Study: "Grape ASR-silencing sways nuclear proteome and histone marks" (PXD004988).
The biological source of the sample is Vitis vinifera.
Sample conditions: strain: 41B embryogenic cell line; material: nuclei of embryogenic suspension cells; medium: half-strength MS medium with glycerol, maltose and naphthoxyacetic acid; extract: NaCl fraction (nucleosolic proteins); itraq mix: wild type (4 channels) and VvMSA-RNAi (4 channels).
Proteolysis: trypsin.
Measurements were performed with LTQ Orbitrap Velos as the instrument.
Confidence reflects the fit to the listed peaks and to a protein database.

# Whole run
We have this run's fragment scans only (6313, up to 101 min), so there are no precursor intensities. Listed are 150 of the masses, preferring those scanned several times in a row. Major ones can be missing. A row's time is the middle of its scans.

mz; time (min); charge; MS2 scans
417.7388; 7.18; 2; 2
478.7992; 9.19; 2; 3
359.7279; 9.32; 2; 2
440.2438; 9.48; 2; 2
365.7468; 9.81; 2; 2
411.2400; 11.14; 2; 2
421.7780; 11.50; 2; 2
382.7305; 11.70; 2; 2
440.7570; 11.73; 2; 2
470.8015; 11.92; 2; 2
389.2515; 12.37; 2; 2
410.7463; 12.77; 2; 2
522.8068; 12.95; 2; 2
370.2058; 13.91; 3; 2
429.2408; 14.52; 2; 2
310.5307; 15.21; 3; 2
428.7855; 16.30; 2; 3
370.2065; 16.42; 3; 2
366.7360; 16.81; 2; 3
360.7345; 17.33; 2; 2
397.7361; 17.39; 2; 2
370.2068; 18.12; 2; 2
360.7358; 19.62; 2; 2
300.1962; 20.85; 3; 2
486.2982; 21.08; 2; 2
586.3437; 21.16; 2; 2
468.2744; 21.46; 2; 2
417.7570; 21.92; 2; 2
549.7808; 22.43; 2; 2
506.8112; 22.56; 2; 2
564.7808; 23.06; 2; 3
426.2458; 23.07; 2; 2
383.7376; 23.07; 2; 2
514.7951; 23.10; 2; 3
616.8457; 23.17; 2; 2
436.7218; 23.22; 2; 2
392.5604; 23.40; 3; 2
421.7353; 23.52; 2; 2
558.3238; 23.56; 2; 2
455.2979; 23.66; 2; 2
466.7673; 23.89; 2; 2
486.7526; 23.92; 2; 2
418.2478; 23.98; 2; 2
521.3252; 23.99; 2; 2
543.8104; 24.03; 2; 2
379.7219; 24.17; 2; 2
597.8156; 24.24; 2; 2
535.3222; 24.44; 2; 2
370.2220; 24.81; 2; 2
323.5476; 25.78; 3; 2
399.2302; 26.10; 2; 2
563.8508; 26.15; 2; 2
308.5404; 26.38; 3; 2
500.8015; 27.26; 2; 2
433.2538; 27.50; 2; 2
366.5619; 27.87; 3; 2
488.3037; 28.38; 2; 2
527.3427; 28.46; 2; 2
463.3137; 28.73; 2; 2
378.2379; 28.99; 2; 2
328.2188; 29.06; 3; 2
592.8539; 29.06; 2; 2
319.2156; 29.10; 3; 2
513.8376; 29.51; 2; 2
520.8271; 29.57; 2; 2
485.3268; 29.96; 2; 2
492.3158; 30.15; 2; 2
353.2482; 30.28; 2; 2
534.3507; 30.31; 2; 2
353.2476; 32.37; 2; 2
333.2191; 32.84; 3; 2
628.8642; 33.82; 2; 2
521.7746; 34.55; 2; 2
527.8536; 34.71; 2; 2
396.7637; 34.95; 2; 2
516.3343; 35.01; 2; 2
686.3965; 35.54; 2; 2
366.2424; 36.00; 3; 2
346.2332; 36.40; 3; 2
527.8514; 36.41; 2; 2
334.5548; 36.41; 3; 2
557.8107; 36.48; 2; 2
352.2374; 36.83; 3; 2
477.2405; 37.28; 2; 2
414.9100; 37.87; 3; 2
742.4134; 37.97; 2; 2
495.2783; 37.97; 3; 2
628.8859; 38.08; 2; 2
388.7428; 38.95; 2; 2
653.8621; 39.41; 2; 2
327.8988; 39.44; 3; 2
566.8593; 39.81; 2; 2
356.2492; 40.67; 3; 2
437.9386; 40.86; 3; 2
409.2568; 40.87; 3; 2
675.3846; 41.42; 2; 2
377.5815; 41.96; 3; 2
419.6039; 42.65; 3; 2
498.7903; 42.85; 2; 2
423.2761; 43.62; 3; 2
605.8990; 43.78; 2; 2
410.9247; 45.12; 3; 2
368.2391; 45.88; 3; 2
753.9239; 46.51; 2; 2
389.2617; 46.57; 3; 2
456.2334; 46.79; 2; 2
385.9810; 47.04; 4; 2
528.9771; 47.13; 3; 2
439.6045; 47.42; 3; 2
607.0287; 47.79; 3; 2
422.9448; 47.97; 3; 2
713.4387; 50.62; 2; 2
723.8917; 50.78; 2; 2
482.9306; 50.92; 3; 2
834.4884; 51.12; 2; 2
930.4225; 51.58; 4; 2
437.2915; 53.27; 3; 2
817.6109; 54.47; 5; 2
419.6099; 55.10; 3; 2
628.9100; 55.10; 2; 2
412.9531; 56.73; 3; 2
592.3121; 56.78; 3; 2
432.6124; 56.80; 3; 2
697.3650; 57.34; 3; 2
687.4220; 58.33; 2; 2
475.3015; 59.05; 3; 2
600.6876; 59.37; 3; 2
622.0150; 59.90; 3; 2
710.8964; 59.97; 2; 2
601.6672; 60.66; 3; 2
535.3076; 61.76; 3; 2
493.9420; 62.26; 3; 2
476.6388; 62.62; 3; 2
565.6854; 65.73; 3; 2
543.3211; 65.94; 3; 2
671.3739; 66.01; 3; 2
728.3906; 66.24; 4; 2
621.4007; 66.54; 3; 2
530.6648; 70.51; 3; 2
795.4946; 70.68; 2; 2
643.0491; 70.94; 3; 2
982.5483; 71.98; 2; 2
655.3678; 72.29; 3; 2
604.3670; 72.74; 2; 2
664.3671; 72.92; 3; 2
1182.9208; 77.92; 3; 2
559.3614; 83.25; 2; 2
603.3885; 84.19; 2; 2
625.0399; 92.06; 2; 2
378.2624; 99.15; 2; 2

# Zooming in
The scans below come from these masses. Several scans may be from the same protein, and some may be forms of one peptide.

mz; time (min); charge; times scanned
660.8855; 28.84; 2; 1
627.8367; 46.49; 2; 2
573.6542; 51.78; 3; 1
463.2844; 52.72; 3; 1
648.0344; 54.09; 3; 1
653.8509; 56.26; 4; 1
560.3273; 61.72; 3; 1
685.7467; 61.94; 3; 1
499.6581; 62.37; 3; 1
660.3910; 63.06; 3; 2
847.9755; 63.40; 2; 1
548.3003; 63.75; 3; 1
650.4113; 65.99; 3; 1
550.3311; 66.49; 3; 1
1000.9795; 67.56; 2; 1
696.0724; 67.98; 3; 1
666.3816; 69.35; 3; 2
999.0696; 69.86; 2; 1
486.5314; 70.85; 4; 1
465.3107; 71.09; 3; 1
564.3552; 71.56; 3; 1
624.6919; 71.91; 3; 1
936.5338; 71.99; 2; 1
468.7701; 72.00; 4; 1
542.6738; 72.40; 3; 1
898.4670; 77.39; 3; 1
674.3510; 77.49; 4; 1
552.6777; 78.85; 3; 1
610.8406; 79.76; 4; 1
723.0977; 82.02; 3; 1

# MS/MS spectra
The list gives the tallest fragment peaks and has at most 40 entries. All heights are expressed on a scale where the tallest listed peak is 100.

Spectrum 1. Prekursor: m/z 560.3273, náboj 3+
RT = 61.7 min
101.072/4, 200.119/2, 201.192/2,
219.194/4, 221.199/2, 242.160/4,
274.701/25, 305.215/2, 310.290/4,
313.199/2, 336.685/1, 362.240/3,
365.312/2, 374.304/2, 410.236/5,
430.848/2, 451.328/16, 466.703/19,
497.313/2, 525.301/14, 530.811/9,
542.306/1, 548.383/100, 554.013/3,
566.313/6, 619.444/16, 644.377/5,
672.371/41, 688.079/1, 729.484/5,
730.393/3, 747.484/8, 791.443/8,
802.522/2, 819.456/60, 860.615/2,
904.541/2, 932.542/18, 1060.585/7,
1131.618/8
Best hit: [+304.2054]-GYFFIQAPK[+304.2054] (prob. 99%)
Protein: Non-classical arabinogalactan protein 31 (VitviT2T_015091, A0ABY9CPI3)
Assigned peaks: y2 at 548.38, b4 at 819.46, b3 at 672.37, y2++ at 274.70, b5 at 932.54, y1 at 451.33, y3 at 619.44, b2 at 525.30, y4 at 747.48, b7 at 1131.62, b6 at 1060.59, a3 at 644.38, immonium Q at 101.07, b1 at 362.24, intact tag at 305.22, a2 at 497.31, a5 at 904.54

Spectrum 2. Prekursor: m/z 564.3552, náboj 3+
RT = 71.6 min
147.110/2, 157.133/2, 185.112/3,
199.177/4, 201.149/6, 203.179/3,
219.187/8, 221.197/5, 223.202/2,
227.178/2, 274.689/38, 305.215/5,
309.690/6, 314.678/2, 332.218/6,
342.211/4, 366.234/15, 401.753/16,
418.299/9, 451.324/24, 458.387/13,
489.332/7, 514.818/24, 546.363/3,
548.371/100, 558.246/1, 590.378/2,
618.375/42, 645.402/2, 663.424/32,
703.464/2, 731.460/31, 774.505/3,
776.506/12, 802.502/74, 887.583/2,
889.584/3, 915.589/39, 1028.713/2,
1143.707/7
Best hit: [+304.2054]-LAELALIDPK[+304.2054] (prob. 99%)
Protein: Putative transcription factor PosF21 (POSF21_0, A0A438HVY6)
Assigned peaks: y2 at 548.37, b5 at 802.50, b3 at 618.38, b6 at 915.59, y2++ at 274.69, y3 at 663.42, b4 at 731.46, y1 at 451.32, y4 at 776.51, b1 at 418.30, b8 at 1143.71, b2 at 489.33, intact tag at 305.22, y5 at 889.58, a5 at 774.51, a4 at 703.46, a6 at 887.58, y3-H2O at 645.40, a3 at 590.38, internal LI at 227.18

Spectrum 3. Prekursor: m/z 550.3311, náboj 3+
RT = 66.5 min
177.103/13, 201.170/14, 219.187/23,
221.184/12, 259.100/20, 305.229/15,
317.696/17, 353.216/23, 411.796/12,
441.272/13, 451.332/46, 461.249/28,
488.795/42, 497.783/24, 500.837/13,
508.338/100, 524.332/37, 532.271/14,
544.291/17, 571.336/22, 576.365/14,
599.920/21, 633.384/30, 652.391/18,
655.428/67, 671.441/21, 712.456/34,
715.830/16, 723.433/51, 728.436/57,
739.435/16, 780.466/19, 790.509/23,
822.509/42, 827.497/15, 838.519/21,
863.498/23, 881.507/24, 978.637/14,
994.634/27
Best hit: [+304.2054]-ATVGFTLFGK[+304.2054] (prob. 99%)
Protein: NusG-like N-terminal domain-containing protein (CK203_083547, A0A438BY88)
Assigned peaks: y2 at 508.34, y3 at 655.43, y1 at 451.33, b4 at 633.38, b6 at 881.51, b6-H2O at 863.50, b5 at 780.47, b3 at 576.37

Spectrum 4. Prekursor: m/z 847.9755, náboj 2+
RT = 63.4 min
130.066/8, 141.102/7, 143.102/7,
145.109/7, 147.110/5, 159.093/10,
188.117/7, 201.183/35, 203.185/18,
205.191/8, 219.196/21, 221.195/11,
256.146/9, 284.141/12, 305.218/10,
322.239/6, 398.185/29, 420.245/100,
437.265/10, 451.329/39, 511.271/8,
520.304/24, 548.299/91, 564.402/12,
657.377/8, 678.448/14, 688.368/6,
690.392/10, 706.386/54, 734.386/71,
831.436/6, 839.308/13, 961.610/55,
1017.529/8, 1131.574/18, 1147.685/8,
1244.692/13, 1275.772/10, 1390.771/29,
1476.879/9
Best hit: [+304.2054]-DQWPWNIK[+304.2054] (prob. 99%)
Protein: Transcription initiation factor TFIID subunit 15b (VIT_12s0057g00880, F6HHN8)
Assigned peaks: b1 at 420.25, b2 at 548.30, b3 at 734.39, y5 at 961.61, a3 at 706.39, y1 at 451.33, internal PWN at 398.19, a2 at 520.30, b6 at 1131.57, y3 at 678.45, b7 at 1244.69, internal WP at 284.14, y2 at 564.40, immonium W at 159.09, intact tag at 305.22, y7 at 1275.77, internal WP-CO at 256.15, y6 at 1147.69, internal PWNI at 511.27, b5 at 1017.53, b4 at 831.44

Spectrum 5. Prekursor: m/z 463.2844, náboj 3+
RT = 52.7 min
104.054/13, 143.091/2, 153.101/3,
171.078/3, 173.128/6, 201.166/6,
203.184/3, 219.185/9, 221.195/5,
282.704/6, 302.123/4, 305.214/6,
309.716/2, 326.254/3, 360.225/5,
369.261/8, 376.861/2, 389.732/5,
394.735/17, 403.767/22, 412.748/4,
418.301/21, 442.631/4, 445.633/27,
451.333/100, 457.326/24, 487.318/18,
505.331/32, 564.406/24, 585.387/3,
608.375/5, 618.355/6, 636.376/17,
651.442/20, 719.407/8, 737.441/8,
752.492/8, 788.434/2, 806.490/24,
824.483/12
Best hit: [+304.2054]-LSMTSLK[+304.2054] (prob. 99%)
Protein: a variant or close relative of Eukaryotic translation initiation factor 3 subunit J (VitviT2T_021029, A0ABY9D8L9)
Assigned peaks: y1 at 451.33, b2 at 505.33, y2 at 564.41, b1 at 418.30, y3 at 651.44, b2-H2O at 487.32, b3 at 636.38, immonium M at 104.05, b4 at 737.44, y4 at 752.49, b4-H2O at 719.41, y2++ at 282.70, b3-H2O at 618.36, intact tag at 305.21, a3 at 608.38

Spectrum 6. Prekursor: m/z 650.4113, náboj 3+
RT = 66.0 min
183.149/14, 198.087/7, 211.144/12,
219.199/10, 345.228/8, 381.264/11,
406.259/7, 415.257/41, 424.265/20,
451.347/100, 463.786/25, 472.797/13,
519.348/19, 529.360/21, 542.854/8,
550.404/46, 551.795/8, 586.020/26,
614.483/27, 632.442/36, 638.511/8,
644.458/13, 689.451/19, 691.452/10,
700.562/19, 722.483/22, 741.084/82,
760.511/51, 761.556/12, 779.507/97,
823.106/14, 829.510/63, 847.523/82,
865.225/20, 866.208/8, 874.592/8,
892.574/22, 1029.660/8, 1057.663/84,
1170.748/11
Best hit: [+304.2054]-TLLGASPLLGATVK[+304.2054] (prob. 99%)
Protein: Non-classical arabinogalactan protein 31 (VitviT2T_015091, A0ABY9CPI3)
Assigned peaks: y5 at 779.51, b8 at 1057.66, b6 at 847.52, b6-H2O at 829.51, b5 at 760.51, y2 at 550.40, b3 at 632.44, y4 at 722.48, y6 at 892.57, b2 at 519.35, b4 at 689.45, internal PL-CO at 183.15, internal PL at 211.14, b9 at 1170.75, y6-H2O at 874.59, a8 at 1029.66, y8-H2O++ at 542.85, b1 at 406.26

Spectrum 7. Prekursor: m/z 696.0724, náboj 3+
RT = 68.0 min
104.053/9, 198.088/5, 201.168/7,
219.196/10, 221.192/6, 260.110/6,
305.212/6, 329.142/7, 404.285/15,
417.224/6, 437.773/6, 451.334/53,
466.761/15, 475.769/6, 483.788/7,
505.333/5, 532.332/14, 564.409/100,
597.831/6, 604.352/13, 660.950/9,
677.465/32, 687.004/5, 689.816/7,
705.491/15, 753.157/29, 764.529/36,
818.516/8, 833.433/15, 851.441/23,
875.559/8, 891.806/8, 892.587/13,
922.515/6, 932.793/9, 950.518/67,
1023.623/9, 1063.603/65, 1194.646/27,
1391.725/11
Best hit: [+304.2054]-VTGN[+0.9840]SSVLMQSILK[+304.2054] (prob. 95%)
Protein: Uncharacterized protein (VIT_17s0000g05150, D7SIL1)
Assigned peaks: y2 at 564.41, b7 at 950.52, b8 at 1063.60, y4 at 764.53, b9 at 1194.65, b6 at 851.44, b6-H2O at 833.43, b1 at 404.29, y5 at 892.59, b11-H2O at 1391.73, immonium M at 104.05, y6 at 1023.62, y5-NH3 at 875.56, intact tag at 305.21, a7 at 922.52, internal MQ at 260.11, b2 at 505.33

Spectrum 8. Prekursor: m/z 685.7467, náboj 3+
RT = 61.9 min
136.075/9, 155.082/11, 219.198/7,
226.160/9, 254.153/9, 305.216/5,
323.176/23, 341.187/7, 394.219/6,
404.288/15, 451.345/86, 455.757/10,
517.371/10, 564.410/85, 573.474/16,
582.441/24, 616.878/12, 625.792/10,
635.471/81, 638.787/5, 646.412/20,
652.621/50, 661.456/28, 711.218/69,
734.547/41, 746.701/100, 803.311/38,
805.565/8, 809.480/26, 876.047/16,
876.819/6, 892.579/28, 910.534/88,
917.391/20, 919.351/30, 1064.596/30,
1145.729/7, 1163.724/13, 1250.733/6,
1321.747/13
Best hit: [+304.2054]-VIEYTPGVSAVAIK[+304.2054] (prob. 99%)
Protein: a variant or close relative of 3-hydroxyacyl-[acyl-carrier-protein] dehydratase (VIT_00s0357g00020, D7TRA9)
Assigned peaks: b5 at 910.53, y2 at 564.41, b7 at 1064.60, y6 at 892.58, b4 at 809.48, b3 at 646.41, b1 at 404.29, b10 at 1321.75, b2 at 517.37, immonium Y at 136.08, y1++ at 226.16, internal PGV at 254.15, y5 at 805.57, y9 at 1145.73, internal PGVS at 341.19, b9 at 1250.73, intact tag at 305.22

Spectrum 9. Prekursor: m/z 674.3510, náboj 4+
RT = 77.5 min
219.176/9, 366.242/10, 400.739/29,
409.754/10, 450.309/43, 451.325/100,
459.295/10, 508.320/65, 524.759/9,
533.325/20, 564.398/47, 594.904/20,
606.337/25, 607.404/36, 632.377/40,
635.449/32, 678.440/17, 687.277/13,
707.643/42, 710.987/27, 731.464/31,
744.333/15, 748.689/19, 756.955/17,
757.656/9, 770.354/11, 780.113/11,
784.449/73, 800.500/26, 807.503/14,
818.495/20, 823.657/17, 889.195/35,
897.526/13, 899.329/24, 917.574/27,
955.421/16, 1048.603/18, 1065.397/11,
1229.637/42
Best hit: [+304.2054]-DLVVSVMSAM[+15.9949]GEEQIC[+45.9877]ALK[+304.2054] at M+1 (prob. 85%); alternatively [+304.2054]-DLVVSVM[+15.9949]SAMGEEQIC[+45.9877]ALK[+304.2054] at M+1 (prob. 10%)
Too few site-determining ions to place the modification firmly.
Protein: Eukaryotic translation initiation factor 5A (VitviT2T_026199, A0ABY9DLR6)
Assigned peaks under the best match: y1 at 451.33, y4 at 784.45, y2 at 564.40, b3 at 632.38, y3 at 635.45, b4 at 731.46, b6 at 917.57, b5-H2O at 800.50, b5 at 818.50, b2 at 533.33, b7 at 1048.60, y5 at 897.53

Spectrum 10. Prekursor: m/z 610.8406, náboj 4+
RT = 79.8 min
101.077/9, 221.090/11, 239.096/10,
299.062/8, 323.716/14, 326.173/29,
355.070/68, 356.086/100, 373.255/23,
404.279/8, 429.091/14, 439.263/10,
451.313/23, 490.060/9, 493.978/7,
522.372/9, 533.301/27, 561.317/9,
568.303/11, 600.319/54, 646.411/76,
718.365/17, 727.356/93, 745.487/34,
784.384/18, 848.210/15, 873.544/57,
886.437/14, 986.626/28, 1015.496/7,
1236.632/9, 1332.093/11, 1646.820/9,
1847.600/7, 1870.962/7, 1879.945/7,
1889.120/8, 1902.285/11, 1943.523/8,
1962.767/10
Best hit: [+304.2054]-VELVQLPLDLETGQC[+45.9877]K[+304.2054] at M+1 (prob. 99%)
Protein: RRM domain-containing protein (VitviT2T_011155, A0ABY9CBK4)
Assigned peaks: y10++ at 727.36, b3 at 646.41, b5 at 873.54, y2 at 600.32, b4 at 745.49, internal PLD at 326.17, b6 at 986.63, y1 at 451.31, y10-H2O++ at 718.37, y5 at 886.44, internal PLDLE at 568.30, internal LPLD at 439.26, b1 at 404.28, y6 at 1015.50

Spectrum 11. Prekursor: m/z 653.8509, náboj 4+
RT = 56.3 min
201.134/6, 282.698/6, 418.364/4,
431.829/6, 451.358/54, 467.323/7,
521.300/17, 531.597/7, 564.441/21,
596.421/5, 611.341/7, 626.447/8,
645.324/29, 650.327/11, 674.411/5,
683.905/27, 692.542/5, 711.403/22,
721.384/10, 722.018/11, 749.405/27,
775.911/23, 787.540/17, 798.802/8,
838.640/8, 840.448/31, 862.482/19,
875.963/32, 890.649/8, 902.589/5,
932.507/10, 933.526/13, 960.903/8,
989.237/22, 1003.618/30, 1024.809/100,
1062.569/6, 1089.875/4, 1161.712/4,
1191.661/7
Best hit: [+304.2054]-TN[+0.9840]EVLAEEISERDEGALK[+304.2054] (prob. 98%)
Protein: Nucleosome assembly protein 12 (NAP1:2_0, A0A438EW22)
Assigned peaks: y13++ at 875.96, y12++ at 840.45, b4 at 749.41, y11++ at 775.91, y10++ at 711.40, b5 at 862.48, b2 at 521.30, b6 at 933.53, b3 at 650.33, y14++ at 932.51, y8++ at 611.34, b7 at 1062.57

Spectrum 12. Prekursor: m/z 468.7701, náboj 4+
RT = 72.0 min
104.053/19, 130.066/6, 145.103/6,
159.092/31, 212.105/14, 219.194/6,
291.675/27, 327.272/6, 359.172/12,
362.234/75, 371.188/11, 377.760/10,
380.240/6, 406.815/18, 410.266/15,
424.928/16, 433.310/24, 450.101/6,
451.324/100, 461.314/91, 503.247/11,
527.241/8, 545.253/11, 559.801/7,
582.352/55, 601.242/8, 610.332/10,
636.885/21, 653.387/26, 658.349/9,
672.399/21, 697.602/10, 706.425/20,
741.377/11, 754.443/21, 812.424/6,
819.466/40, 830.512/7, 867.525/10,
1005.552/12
Best hit: [+304.2054]-GVPNFWLTAMK[+304.2054] (prob. 99%)
Protein: Nucleosome assembly protein 12 (NAP1:2_0, A0A438EW22)
Assigned peaks: y1 at 451.32, b2 at 461.31, b1 at 362.23, y2 at 582.35, b5 at 819.47, immonium W at 159.09, y2++ at 291.68, y3 at 653.39, a2 at 433.31, y4 at 754.44, b4 at 672.40, immonium M at 104.05, internal PN at 212.11, internal PNF at 359.17, b6 at 1005.55, internal PNFW at 545.25, y5 at 867.53

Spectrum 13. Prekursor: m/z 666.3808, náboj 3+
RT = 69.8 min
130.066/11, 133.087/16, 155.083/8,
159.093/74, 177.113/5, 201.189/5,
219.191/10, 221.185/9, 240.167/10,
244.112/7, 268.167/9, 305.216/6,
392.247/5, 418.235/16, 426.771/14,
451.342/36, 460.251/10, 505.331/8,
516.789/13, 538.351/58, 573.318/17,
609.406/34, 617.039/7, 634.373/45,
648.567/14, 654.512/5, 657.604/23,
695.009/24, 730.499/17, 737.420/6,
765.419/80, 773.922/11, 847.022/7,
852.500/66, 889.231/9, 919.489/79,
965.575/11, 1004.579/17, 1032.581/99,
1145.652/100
Best hit: [+304.2054]-SIEMPGLLWGASK[+304.2054] (prob. 99%)
Protein: Translation elongation factor EF1B beta/delta subunit guanine nucleotide exchange domain-containing protein (VitviT2T_008774, A0ABY9C2U5)
Assigned peaks: b8 at 1145.65, b7 at 1032.58, b4 at 765.42, b6 at 919.49, immonium W at 159.09, y5 at 852.50, y2 at 538.35, b3 at 634.37, a7 at 1004.58, y5-NH3++ at 418.24, y6 at 965.58, internal PGL at 268.17, internal PG at 155.08, b2 at 505.33, internal WG at 244.11, intact tag at 305.22, a4 at 737.42, b1 at 392.25

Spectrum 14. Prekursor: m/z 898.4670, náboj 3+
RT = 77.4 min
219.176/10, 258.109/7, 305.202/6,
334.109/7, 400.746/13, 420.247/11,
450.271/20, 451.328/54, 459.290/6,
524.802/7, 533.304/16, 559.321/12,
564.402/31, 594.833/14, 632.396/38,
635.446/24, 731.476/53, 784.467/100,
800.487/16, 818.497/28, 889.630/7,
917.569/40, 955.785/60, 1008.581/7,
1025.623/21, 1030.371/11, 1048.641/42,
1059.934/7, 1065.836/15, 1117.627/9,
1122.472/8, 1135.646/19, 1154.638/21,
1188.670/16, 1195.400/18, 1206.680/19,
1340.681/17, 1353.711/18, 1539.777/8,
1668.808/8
Best hit: [+304.2054]-DLVVSVMSAM[+15.9949]GEEQIC[+45.9877]ALK[+304.2054] (prob. 99%)
Protein: Eukaryotic translation initiation factor 5A (VitviT2T_026199, A0ABY9DLR6)
Assigned peaks: y4 at 784.47, y1 at 451.33, b4 at 731.48, b7 at 1048.64, b6 at 917.57, b3 at 632.40, y2 at 564.40, b5 at 818.50, y3 at 635.45, y6 at 1025.62, y7 at 1154.64, b9 at 1206.68, b8 at 1135.65, b10 at 1353.71, y9 at 1340.68, b5-H2O at 800.49, b9-H2O at 1188.67, b2 at 533.30, b1 at 420.25, b8-H2O at 1117.63, b12 at 1539.78, b13 at 1668.81, internal M[+15.9949]GE at 334.11, y6-NH3 at 1008.58, internal EQ at 258.11

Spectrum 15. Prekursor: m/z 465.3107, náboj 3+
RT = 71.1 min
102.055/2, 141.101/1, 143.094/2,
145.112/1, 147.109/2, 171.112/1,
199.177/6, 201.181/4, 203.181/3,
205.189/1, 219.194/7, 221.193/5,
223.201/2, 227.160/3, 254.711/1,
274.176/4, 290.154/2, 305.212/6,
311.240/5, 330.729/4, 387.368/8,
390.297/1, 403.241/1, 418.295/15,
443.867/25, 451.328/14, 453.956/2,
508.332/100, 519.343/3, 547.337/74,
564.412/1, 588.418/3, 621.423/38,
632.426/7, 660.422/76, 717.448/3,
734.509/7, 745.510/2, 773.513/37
Best hit: [+304.2054]-IEILLGK[+304.2054] (prob. 98%)
Protein: DNA/RNA-binding protein Alba-like domain-containing protein (VvCHDp000080_5, A0A438JQ65)
Assigned peaks: y2 at 508.33, b3 at 660.42, b2 at 547.34, y3 at 621.42, b4 at 773.51, b1 at 418.30, y1 at 451.33, a3 at 632.43, y4 at 734.51, intact tag at 305.21, a2 at 519.34, a4 at 745.51, immonium E at 102.06, a1 at 390.30, internal LG at 171.11

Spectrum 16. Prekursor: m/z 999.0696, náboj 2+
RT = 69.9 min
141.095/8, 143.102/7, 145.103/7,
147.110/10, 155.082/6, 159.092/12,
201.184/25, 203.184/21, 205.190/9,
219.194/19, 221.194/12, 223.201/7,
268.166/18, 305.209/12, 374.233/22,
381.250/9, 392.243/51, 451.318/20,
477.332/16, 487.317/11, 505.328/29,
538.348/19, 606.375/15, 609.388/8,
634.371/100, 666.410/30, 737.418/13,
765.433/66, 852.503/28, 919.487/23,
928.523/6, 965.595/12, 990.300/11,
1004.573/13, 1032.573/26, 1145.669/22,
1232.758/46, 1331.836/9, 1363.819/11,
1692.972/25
Same neutral mass as scan 13, at another charge and at about the same time. Recurring here: that scan's b3, b4, b6, b7, b8, y2, y5 and y6.
Best hit: [+304.2054]-SIEMPGLLWGASK[+304.2054] (prob. 99%)
Protein: Translation elongation factor EF1B beta/delta subunit guanine nucleotide exchange domain-containing protein (VitviT2T_008774, A0ABY9C2U5)
Assigned peaks: b3 at 634.37, b4 at 765.43, b1 at 392.24, y9 at 1232.76, y4 at 666.41, b2 at 505.33, y5 at 852.50, b7 at 1032.57, b6 at 919.49, b8 at 1145.67, y1 at 451.32, y2 at 538.35, internal PGL at 268.17, a2 at 477.33, a3 at 606.38, a4 at 737.42, a7 at 1004.57, immonium W at 159.09, y6 at 965.60, intact tag at 305.21, b2-H2O at 487.32, internal PGLL at 381.25, y3 at 609.39, internal PG at 155.08

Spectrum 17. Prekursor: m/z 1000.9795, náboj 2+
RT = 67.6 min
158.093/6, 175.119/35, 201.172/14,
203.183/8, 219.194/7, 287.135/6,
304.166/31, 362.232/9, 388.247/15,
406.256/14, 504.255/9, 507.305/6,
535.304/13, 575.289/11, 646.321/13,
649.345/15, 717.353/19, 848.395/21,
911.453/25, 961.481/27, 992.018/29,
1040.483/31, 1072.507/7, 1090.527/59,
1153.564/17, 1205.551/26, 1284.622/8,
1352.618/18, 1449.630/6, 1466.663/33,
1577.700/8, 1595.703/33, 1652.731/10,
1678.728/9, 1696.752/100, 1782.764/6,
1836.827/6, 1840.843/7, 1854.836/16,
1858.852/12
Best hit: [+304.2054]-TENFDELMAAAAEER (prob. 99%)
Protein: DNA/RNA-binding protein Alba-like domain-containing protein (VvCHDp000080_5, A0A438JQ65)
Assigned peaks: y10 at 1090.53, y1 at 175.12, y14 at 1595.70, y13 at 1466.66, b6 at 1040.48, y2 at 304.17, y9 at 961.48, y11 at 1205.55, b5 at 911.45, y8 at 848.40, y7 at 717.35, y12 at 1352.62, b7 at 1153.56, b3 at 649.35, b1 at 406.26, b2 at 535.30, y6 at 646.32, y5 at 575.29, y4 at 504.26, b8 at 1284.62, y14-H2O at 1577.70, y10-H2O at 1072.51, y2-NH3 at 287.14, a2 at 507.31, y13-NH3 at 1449.63, y1-NH3 at 158.09

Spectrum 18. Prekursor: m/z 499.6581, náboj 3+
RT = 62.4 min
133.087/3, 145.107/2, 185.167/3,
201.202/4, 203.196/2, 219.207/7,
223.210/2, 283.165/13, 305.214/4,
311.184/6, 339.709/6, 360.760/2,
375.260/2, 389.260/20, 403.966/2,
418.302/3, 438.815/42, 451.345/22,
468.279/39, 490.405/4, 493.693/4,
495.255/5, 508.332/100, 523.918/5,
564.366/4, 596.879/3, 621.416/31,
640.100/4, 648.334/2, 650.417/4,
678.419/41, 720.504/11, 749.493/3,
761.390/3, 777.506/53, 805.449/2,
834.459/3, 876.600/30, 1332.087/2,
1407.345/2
Best hit: [+304.2054]-YPLVVLGK[+304.2054] (prob. 99%)
Protein: Non-classical arabinogalactan protein 31 (VitviT2T_015091, A0ABY9CPI3)
Assigned peaks: y2 at 508.33, b4 at 777.51, b3 at 678.42, b1 at 468.28, y3 at 621.42, y4 at 720.50, intact tag at 305.21, a3 at 650.42, a4 at 749.49, y4++ at 360.76

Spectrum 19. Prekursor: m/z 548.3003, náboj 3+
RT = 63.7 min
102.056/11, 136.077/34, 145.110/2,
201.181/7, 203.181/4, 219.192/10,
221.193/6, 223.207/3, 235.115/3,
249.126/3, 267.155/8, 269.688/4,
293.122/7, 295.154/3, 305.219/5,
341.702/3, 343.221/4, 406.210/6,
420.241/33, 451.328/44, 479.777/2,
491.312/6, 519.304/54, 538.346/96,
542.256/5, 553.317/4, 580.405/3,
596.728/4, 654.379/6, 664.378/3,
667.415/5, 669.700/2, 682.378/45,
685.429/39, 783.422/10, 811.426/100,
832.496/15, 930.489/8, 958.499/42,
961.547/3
Best hit: [+304.2054]-DVYEFFSK[+304.2054] (prob. 99%)
Protein: RRM domain-containing protein (VitviT2T_011155, A0ABY9CBK4)
Assigned peaks: b4 at 811.43, y2 at 538.35, b2 at 519.30, b3 at 682.38, y1 at 451.33, b5 at 958.50, y3 at 685.43, immonium Y at 136.08, b1 at 420.24, y4 at 832.50, immonium E at 102.06, a4 at 783.42, internal FF-CO at 267.16, a5 at 930.49, internal YE at 293.12, a3 at 654.38, a2 at 491.31, y3-H2O at 667.42, intact tag at 305.22, y2++ at 269.69, y3++ at 343.22, internal FF at 295.15, y5 at 961.55, internal FS at 235.12, b3-H2O at 664.38

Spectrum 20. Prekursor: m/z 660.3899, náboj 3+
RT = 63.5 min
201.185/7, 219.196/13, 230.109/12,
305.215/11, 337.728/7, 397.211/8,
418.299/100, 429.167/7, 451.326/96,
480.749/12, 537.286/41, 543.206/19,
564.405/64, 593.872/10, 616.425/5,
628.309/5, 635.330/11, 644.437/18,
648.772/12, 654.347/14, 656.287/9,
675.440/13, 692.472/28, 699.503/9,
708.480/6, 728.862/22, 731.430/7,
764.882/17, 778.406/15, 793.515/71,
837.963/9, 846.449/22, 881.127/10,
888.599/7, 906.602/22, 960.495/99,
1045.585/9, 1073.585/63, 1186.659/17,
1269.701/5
Best hit: [+304.2054]-LPTDDNLLTQIK[+304.2054] (prob. 99%)
Protein: Eukaryotic translation initiation factor 5A (VitviT2T_026199, A0ABY9DLR6)
Assigned peaks: b1 at 418.30, b6 at 960.50, y1 at 451.33, y4 at 793.52, y2 at 564.41, b7 at 1073.59, y3 at 692.47, b5 at 846.45, y5 at 906.60, internal PTDDN at 543.21, b8 at 1186.66, y3-NH3 at 675.44, intact tag at 305.22, internal PTDDNL at 656.29, a7 at 1045.59, b4 at 731.43, y5-H2O at 888.60, internal PTDD at 429.17, b9-H2O at 1269.70

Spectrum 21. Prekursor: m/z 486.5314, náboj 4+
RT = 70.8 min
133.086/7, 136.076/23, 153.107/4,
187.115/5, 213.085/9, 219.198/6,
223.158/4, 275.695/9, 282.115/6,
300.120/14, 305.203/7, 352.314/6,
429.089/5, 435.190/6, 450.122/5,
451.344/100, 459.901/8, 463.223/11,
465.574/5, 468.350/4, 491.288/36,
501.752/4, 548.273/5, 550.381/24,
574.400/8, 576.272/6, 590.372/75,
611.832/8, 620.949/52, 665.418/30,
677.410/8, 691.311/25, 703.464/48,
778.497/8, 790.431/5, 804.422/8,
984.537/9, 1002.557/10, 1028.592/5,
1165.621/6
Best hit: [+304.2054]-WVLPDSYLDVK[+304.2054] (prob. 50%); alternatively [+304.2054]-WVLPDSYIDVK[+304.2054] (prob. 50%)
I/L variants: identical fragment masses.
Protein: Multiple organellar RNA editing factor 8, chloroplastic/mitochondrial (MORF8_1, A0A438E5L4)
Assigned peaks under the best match: b2 at 590.37, b3 at 703.46, b1 at 491.29, y3 at 665.42, y2 at 550.38, immonium Y at 136.08, internal PDS at 300.12, b6 at 1002.56, b6-H2O at 984.54, internal PD at 213.09, y2++ at 275.70, y8-H2O++ at 611.83, y4 at 778.50, b7 at 1165.62, internal PDSYL at 576.27, y6 at 1028.59

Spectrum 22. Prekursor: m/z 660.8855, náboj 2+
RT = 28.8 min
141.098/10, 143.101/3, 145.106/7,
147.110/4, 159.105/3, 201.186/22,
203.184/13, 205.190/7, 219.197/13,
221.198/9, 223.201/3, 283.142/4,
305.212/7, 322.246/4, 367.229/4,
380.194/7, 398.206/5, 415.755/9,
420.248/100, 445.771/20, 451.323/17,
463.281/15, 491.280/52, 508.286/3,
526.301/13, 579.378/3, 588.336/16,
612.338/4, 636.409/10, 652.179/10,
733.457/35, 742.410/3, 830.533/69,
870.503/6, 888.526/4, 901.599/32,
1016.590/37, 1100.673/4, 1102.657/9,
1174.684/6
Best hit: [+304.2054]-DAPPGQK[+304.2054] (prob. 99%)
Protein: Ribosomal protein L2 C-terminal domain-containing protein (VitviT2T_005653, A0ABY9BTK6)
Assigned peaks: b1 at 420.25, y5 at 830.53, b2 at 491.28, y4 at 733.46, y1 at 451.32, b3 at 588.34, a2 at 463.28, y3 at 636.41, y5++ at 415.76, internal PPGQ at 380.19, intact tag at 305.21, internal PGQ at 283.14, y4++ at 367.23, b5 at 742.41, y2 at 579.38

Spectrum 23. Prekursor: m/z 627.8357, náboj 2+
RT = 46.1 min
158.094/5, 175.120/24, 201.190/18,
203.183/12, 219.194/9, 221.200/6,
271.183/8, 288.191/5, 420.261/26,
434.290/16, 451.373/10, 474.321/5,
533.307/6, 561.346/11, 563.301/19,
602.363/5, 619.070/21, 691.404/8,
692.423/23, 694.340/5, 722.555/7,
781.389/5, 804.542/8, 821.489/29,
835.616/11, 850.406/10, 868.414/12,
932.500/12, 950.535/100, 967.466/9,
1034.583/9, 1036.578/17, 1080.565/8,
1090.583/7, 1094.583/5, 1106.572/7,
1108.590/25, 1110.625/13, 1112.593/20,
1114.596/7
Best hit: [+304.2054]-EEMSSVLR (prob. 99%)
Protein: 60S ribosomal protein L36 (VitviT2T_023908, A0ABY9DFZ4)
Assigned peaks: y1 at 175.12, b2 at 563.30, b5 at 868.41, y5 at 561.35, b5-H2O at 850.41, b6 at 967.47, y2-NH3 at 271.18, b7 at 1080.57, y1-NH3 at 158.09, b3 at 694.34, y4 at 474.32, b4 at 781.39

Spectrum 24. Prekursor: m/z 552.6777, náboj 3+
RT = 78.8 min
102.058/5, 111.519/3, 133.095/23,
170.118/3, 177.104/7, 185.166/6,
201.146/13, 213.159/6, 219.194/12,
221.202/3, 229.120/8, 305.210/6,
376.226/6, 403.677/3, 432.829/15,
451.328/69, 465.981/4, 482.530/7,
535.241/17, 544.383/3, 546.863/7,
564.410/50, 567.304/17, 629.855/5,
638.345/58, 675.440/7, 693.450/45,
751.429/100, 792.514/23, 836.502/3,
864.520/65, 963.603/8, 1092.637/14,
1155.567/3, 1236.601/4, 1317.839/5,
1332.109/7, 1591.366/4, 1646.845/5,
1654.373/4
Best hit: [+304.2054]-FDALLVELK[+304.2054] (prob. 99%)
Protein: ATP synthase subunit d, mitochondrial (VitviT2T_019403, A0ABY9D0H2)
Assigned peaks: b4 at 751.43, y1 at 451.33, b5 at 864.52, b3 at 638.35, y2 at 564.41, y3 at 693.45, y4 at 792.51, b2 at 567.30, b7 at 1092.64, internal VE at 229.12, b6 at 963.60, y3-H2O at 675.44, intact tag at 305.21, internal LV-CO at 185.17, internal LV at 213.16, immonium E at 102.06

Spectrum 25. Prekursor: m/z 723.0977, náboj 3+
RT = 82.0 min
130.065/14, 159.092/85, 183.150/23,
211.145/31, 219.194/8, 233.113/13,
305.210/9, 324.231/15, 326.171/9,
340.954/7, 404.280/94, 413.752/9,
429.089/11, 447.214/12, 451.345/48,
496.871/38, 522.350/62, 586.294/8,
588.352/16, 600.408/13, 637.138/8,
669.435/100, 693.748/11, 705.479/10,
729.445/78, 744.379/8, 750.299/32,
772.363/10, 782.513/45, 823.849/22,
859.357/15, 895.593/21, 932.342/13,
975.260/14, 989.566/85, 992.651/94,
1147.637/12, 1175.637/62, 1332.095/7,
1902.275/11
Best hit: [+304.2054]-VPVEPYWPLLFAK[+304.2054] (prob. 99%)
Protein: 60S acidic ribosomal protein P1-1 (RPP1A_2, A0A438DQI5)
Assigned peaks: y3 at 669.44, b1 at 404.28, y6 at 992.65, b6 at 989.57, immonium W at 159.09, b4 at 729.45, y2 at 522.35, b7 at 1175.64, y4 at 782.51, internal PL at 211.15, internal PL-CO at 183.15, y5 at 895.59, internal PLL at 324.23, b3 at 600.41, a7 at 1147.64, internal PVEPYW at 772.36, internal PVE at 326.17, intact tag at 305.21, internal PVEPY at 586.29

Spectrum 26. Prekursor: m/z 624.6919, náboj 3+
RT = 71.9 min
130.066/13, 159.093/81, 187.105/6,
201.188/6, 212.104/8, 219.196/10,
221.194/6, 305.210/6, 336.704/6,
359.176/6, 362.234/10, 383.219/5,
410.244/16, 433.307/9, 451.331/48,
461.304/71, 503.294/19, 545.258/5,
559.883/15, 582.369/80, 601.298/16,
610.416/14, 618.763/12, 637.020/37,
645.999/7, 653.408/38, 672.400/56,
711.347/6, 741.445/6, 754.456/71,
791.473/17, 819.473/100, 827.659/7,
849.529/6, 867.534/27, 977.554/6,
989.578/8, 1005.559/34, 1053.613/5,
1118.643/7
The same neutral mass as scan 12, in a different charge state and at about the same time. Shared peaks include that scan's b1, b2, b4, b5, b6, y1, y4 and y5.
Best hit: [+304.2054]-GVPNFWLTAMK[+304.2054] (prob. 99%)
Protein: Nucleosome assembly protein 12 (NAP1:2_0, A0A438EW22)
Assigned peaks: b5 at 819.47, immonium W at 159.09, y2 at 582.37, b2 at 461.30, y4 at 754.46, b4 at 672.40, y1 at 451.33, y3 at 653.41, b6 at 1005.56, y5 at 867.53, a5 at 791.47, b1 at 362.23, a2 at 433.31, internal PN at 212.10, b7 at 1118.64, a6 at 977.55, y5-H2O at 849.53, intact tag at 305.21, internal PNF at 359.18, internal PNFW at 545.26, y6 at 1053.61

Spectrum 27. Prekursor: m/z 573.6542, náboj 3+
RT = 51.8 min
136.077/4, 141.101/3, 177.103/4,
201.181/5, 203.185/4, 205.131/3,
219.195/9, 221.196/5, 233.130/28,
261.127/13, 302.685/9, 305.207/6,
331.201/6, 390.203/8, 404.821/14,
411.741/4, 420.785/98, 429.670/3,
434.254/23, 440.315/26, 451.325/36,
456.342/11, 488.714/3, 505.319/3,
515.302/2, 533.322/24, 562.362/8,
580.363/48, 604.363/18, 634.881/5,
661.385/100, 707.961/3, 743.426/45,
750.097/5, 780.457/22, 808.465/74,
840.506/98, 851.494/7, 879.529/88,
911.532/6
Best hit: [+304.2054]-EVAGFAPYEK[+304.2054] (prob. 99%)
Protein: 60S ribosomal protein L36 (VitviT2T_023908, A0ABY9DFZ4)
Assigned peaks: b4 at 661.39, y4 at 840.51, b5 at 808.47, y2 at 580.36, y3 at 743.43, y1 at 451.33, internal PY-CO at 233.13, b2 at 533.32, b1 at 434.25, a5 at 780.46, b3 at 604.36, internal PY at 261.13, y2-H2O at 562.36, y5 at 911.53, y4-H2O++ at 411.74, immonium Y at 136.08, a2 at 505.32, b2-H2O at 515.30

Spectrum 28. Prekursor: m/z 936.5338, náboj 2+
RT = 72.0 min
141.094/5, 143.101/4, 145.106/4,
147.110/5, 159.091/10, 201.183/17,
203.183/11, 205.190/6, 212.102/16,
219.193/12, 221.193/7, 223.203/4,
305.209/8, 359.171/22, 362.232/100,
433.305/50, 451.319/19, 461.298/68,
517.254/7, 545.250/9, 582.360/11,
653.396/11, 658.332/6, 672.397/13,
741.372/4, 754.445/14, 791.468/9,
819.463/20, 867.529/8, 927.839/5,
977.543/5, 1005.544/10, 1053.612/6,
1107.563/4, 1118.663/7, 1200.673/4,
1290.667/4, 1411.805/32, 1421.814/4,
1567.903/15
The same neutral mass as scan 26, in a different charge state and at about the same time. Shared peaks include that scan's b4, b5, b6, y2, y3, y4, y5 and y6.
Best hit: [+304.2054]-GVPNFWLTAMK[+304.2054] (prob. 99%)
Protein: Nucleosome assembly protein 12 (NAP1:2_0, A0A438EW22)
Assigned peaks: b1 at 362.23, b2 at 461.30, a2 at 433.31, internal PNF at 359.17, b5 at 819.46, y1 at 451.32, internal PN at 212.10, y4 at 754.45, b4 at 672.40, y2 at 582.36, y3 at 653.40, immonium W at 159.09, b6 at 1005.54, a5 at 791.47, internal PNFW at 545.25, y5 at 867.53, intact tag at 305.21, y6 at 1053.61, internal PNFWL at 658.33, a6 at 977.54, y7 at 1200.67

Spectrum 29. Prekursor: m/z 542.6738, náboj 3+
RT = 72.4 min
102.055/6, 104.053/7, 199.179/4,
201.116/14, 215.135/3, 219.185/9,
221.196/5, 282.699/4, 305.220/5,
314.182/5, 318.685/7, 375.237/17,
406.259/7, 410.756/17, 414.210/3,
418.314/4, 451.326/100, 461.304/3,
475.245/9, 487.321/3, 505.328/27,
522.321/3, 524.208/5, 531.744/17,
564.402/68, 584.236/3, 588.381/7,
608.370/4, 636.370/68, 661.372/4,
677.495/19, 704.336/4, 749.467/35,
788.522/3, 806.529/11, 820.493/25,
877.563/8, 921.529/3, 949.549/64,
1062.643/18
Best hit: [+304.2054]-TVMIAELIK[+304.2054] (prob. 99%)
Protein: DNA/RNA-binding protein Alba-like domain-containing protein (VitviT2T_028471, A0ABY9DU44)
Assigned peaks: y1 at 451.33, b3 at 636.37, y2 at 564.40, b6 at 949.55, b4 at 749.47, b2 at 505.33, b5 at 820.49, y3 at 677.50, y4 at 806.53, y5 at 877.56, immonium M at 104.05, b1 at 406.26, immonium E at 102.06, y2++ at 282.70, a3 at 608.37, a6 at 921.53, b2-H2O at 487.32, y4-H2O at 788.52

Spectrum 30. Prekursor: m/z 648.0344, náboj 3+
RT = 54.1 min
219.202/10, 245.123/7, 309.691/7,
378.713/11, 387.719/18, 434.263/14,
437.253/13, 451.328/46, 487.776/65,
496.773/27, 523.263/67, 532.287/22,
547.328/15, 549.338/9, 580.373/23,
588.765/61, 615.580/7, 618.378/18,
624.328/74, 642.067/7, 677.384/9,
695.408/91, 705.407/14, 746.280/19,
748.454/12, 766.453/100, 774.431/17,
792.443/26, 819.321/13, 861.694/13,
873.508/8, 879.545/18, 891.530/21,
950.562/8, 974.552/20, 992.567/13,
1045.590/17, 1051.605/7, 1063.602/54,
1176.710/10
Best hit: [+304.2054]-EIASSVTAIAN[+0.9840]EK[+304.2054] (prob. 99%)
Protein: Eukaryotic translation initiation factor 3 subunit J (VitviT2T_021029, A0ABY9D8L9)
Assigned peaks: y4 at 766.45, y3 at 695.41, b8 at 1063.60, y1 at 451.33, b5 at 792.44, y2 at 580.37, b6 at 891.53, b7-H2O at 974.55, y5 at 879.55, b3 at 618.38, b5-H2O at 774.43, b8-H2O at 1045.59, b2 at 547.33, b1 at 434.26, b4 at 705.41, b7 at 992.57, y4-H2O at 748.45, b9 at 1176.71, y3-H2O at 677.38, b6-H2O at 873.51, y6 at 950.56, y7 at 1051.61, parent-H2O+++ at 642.07

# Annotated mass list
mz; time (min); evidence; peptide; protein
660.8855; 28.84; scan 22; [+304.2054]-DAPPGQK[+304.2054]; Ribosomal protein L2 C-terminal domain-containing protein (A0ABY9BTK6)
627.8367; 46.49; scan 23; [+304.2054]-EEMSSVLR; 60S ribosomal protein L36 (A0ABY9DFZ4)
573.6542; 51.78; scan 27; [+304.2054]-EVAGFAPYEK[+304.2054]; 60S ribosomal protein L36 (A0ABY9DFZ4)
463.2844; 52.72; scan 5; [+304.2054]-LSMTSLK[+304.2054]; a variant or close relative of Eukaryotic translation initiation factor 3 subunit J (A0ABY9D8L9)
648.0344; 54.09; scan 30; [+304.2054]-EIASSVTAIAN[+0.9840]EK[+304.2054]; Eukaryotic translation initiation factor 3 subunit J (A0ABY9D8L9)
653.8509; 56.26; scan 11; [+304.2054]-TN[+0.9840]EVLAEEISERDEGALK[+304.2054]; Nucleosome assembly protein 12 (A0A438EW22)
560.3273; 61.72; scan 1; [+304.2054]-GYFFIQAPK[+304.2054]; Non-classical arabinogalactan protein 31 (A0ABY9CPI3)
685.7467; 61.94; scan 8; [+304.2054]-VIEYTPGVSAVAIK[+304.2054]; a variant or close relative of 3-hydroxyacyl-[acyl-carrier-protein] dehydratase (D7TRA9)
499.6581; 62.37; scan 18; [+304.2054]-YPLVVLGK[+304.2054]; Non-classical arabinogalactan protein 31 (A0ABY9CPI3)
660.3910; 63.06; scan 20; [+304.2054]-LPTDDNLLTQIK[+304.2054]; Eukaryotic translation initiation factor 5A (A0ABY9DLR6)
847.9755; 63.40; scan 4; [+304.2054]-DQWPWNIK[+304.2054]; Transcription initiation factor TFIID subunit 15b (F6HHN8)
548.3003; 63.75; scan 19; [+304.2054]-DVYEFFSK[+304.2054]; RRM domain-containing protein (A0ABY9CBK4)
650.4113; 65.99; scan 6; [+304.2054]-TLLGASPLLGATVK[+304.2054]; Non-classical arabinogalactan protein 31 (A0ABY9CPI3)
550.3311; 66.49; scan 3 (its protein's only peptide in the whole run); [+304.2054]-ATVGFTLFGK[+304.2054]; NusG-like N-terminal domain-containing protein (A0A438BY88) (rests on one peptide)
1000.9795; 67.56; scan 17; [+304.2054]-TENFDELMAAAAEER; DNA/RNA-binding protein Alba-like domain-containing protein (A0A438JQ65)
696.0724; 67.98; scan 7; [+304.2054]-VTGN[+0.9840]SSVLMQSILK[+304.2054]; Uncharacterized protein (D7SIL1)
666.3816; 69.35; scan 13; [+304.2054]-SIEMPGLLWGASK[+304.2054]; Translation elongation factor EF1B beta/delta subunit guanine nucleotide exchange domain-containing protein (A0ABY9C2U5)
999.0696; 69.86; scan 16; [+304.2054]-SIEMPGLLWGASK[+304.2054]; Translation elongation factor EF1B beta/delta subunit guanine nucleotide exchange domain-containing protein (A0ABY9C2U5)
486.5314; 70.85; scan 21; [+304.2054]-WVLPDSYLDVK[+304.2054] (I or L uncertain); Multiple organellar RNA editing factor 8, chloroplastic/mitochondrial (A0A438E5L4)
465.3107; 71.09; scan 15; [+304.2054]-IEILLGK[+304.2054]; DNA/RNA-binding protein Alba-like domain-containing protein (A0A438JQ65)
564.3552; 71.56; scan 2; [+304.2054]-LAELALIDPK[+304.2054]; Putative transcription factor PosF21 (A0A438HVY6)
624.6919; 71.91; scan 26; [+304.2054]-GVPNFWLTAMK[+304.2054]; Nucleosome assembly protein 12 (A0A438EW22)
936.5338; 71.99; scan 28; [+304.2054]-GVPNFWLTAMK[+304.2054]; Nucleosome assembly protein 12 (A0A438EW22)
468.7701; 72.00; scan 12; [+304.2054]-GVPNFWLTAMK[+304.2054]; Nucleosome assembly protein 12 (A0A438EW22)
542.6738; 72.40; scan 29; [+304.2054]-TVMIAELIK[+304.2054]; DNA/RNA-binding protein Alba-like domain-containing protein (A0ABY9DU44)
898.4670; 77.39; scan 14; [+304.2054]-DLVVSVMSAM[+15.9949]GEEQIC[+45.9877]ALK[+304.2054]; Eukaryotic translation initiation factor 5A (A0ABY9DLR6)
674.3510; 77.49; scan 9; [+304.2054]-DLVVSVMSAM[+15.9949]GEEQIC[+45.9877]ALK[+304.2054] at M+1 (site uncertain); Eukaryotic translation initiation factor 5A (A0ABY9DLR6)
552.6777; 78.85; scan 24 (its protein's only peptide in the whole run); [+304.2054]-FDALLVELK[+304.2054]; ATP synthase subunit d, mitochondrial (A0ABY9D0H2) (rests on one peptide)
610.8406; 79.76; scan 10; [+304.2054]-VELVQLPLDLETGQC[+45.9877]K[+304.2054] at M+1; RRM domain-containing protein (A0ABY9CBK4)
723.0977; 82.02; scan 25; [+304.2054]-VPVEPYWPLLFAK[+304.2054]; 60S acidic ribosomal protein P1-1 (A0A438DQI5)

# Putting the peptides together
- Scans 1, 6 and 18: 3 peptides of Non-classical arabinogalactan protein 31 (VitviT2T_015091, A0ABY9CPI3). These scans cover residues 172-185, 193-200 and 205-213 of its 284 residues.
- Scans 5 and 30: 2 peptides of Eukaryotic translation initiation factor 3 subunit J (VitviT2T_021029, A0ABY9D8L9) or of its close relatives.
- Scans 9, 14 and 20: 2 peptides of Eukaryotic translation initiation factor 5A (VitviT2T_026199, A0ABY9DLR6). These scans cover residues 117-128 and 136-154 of its 159 residues.
- Scans 10 and 19: 2 peptides of RRM domain-containing protein (VitviT2T_011155, A0ABY9CBK4). These scans cover residues 251-258 and 365-380 of its 608 residues.
- Scans 11, 12, 26 and 28: 2 peptides of Nucleosome assembly protein 12 (NAP1:2_0, A0A438EW22). These scans cover residues 191-219 of its 497 residues.
- Scans 15 and 17: 2 peptides of DNA/RNA-binding protein Alba-like domain-containing protein (VvCHDp000080_5, A0A438JQ65). These scans cover residues 141-162 of its 172 residues.
- Scans 23 and 27: 2 peptides of 60S ribosomal protein L36 (VitviT2T_023908, A0ABY9DFZ4). These scans cover residues 347-356 and 389-396 of its 408 residues.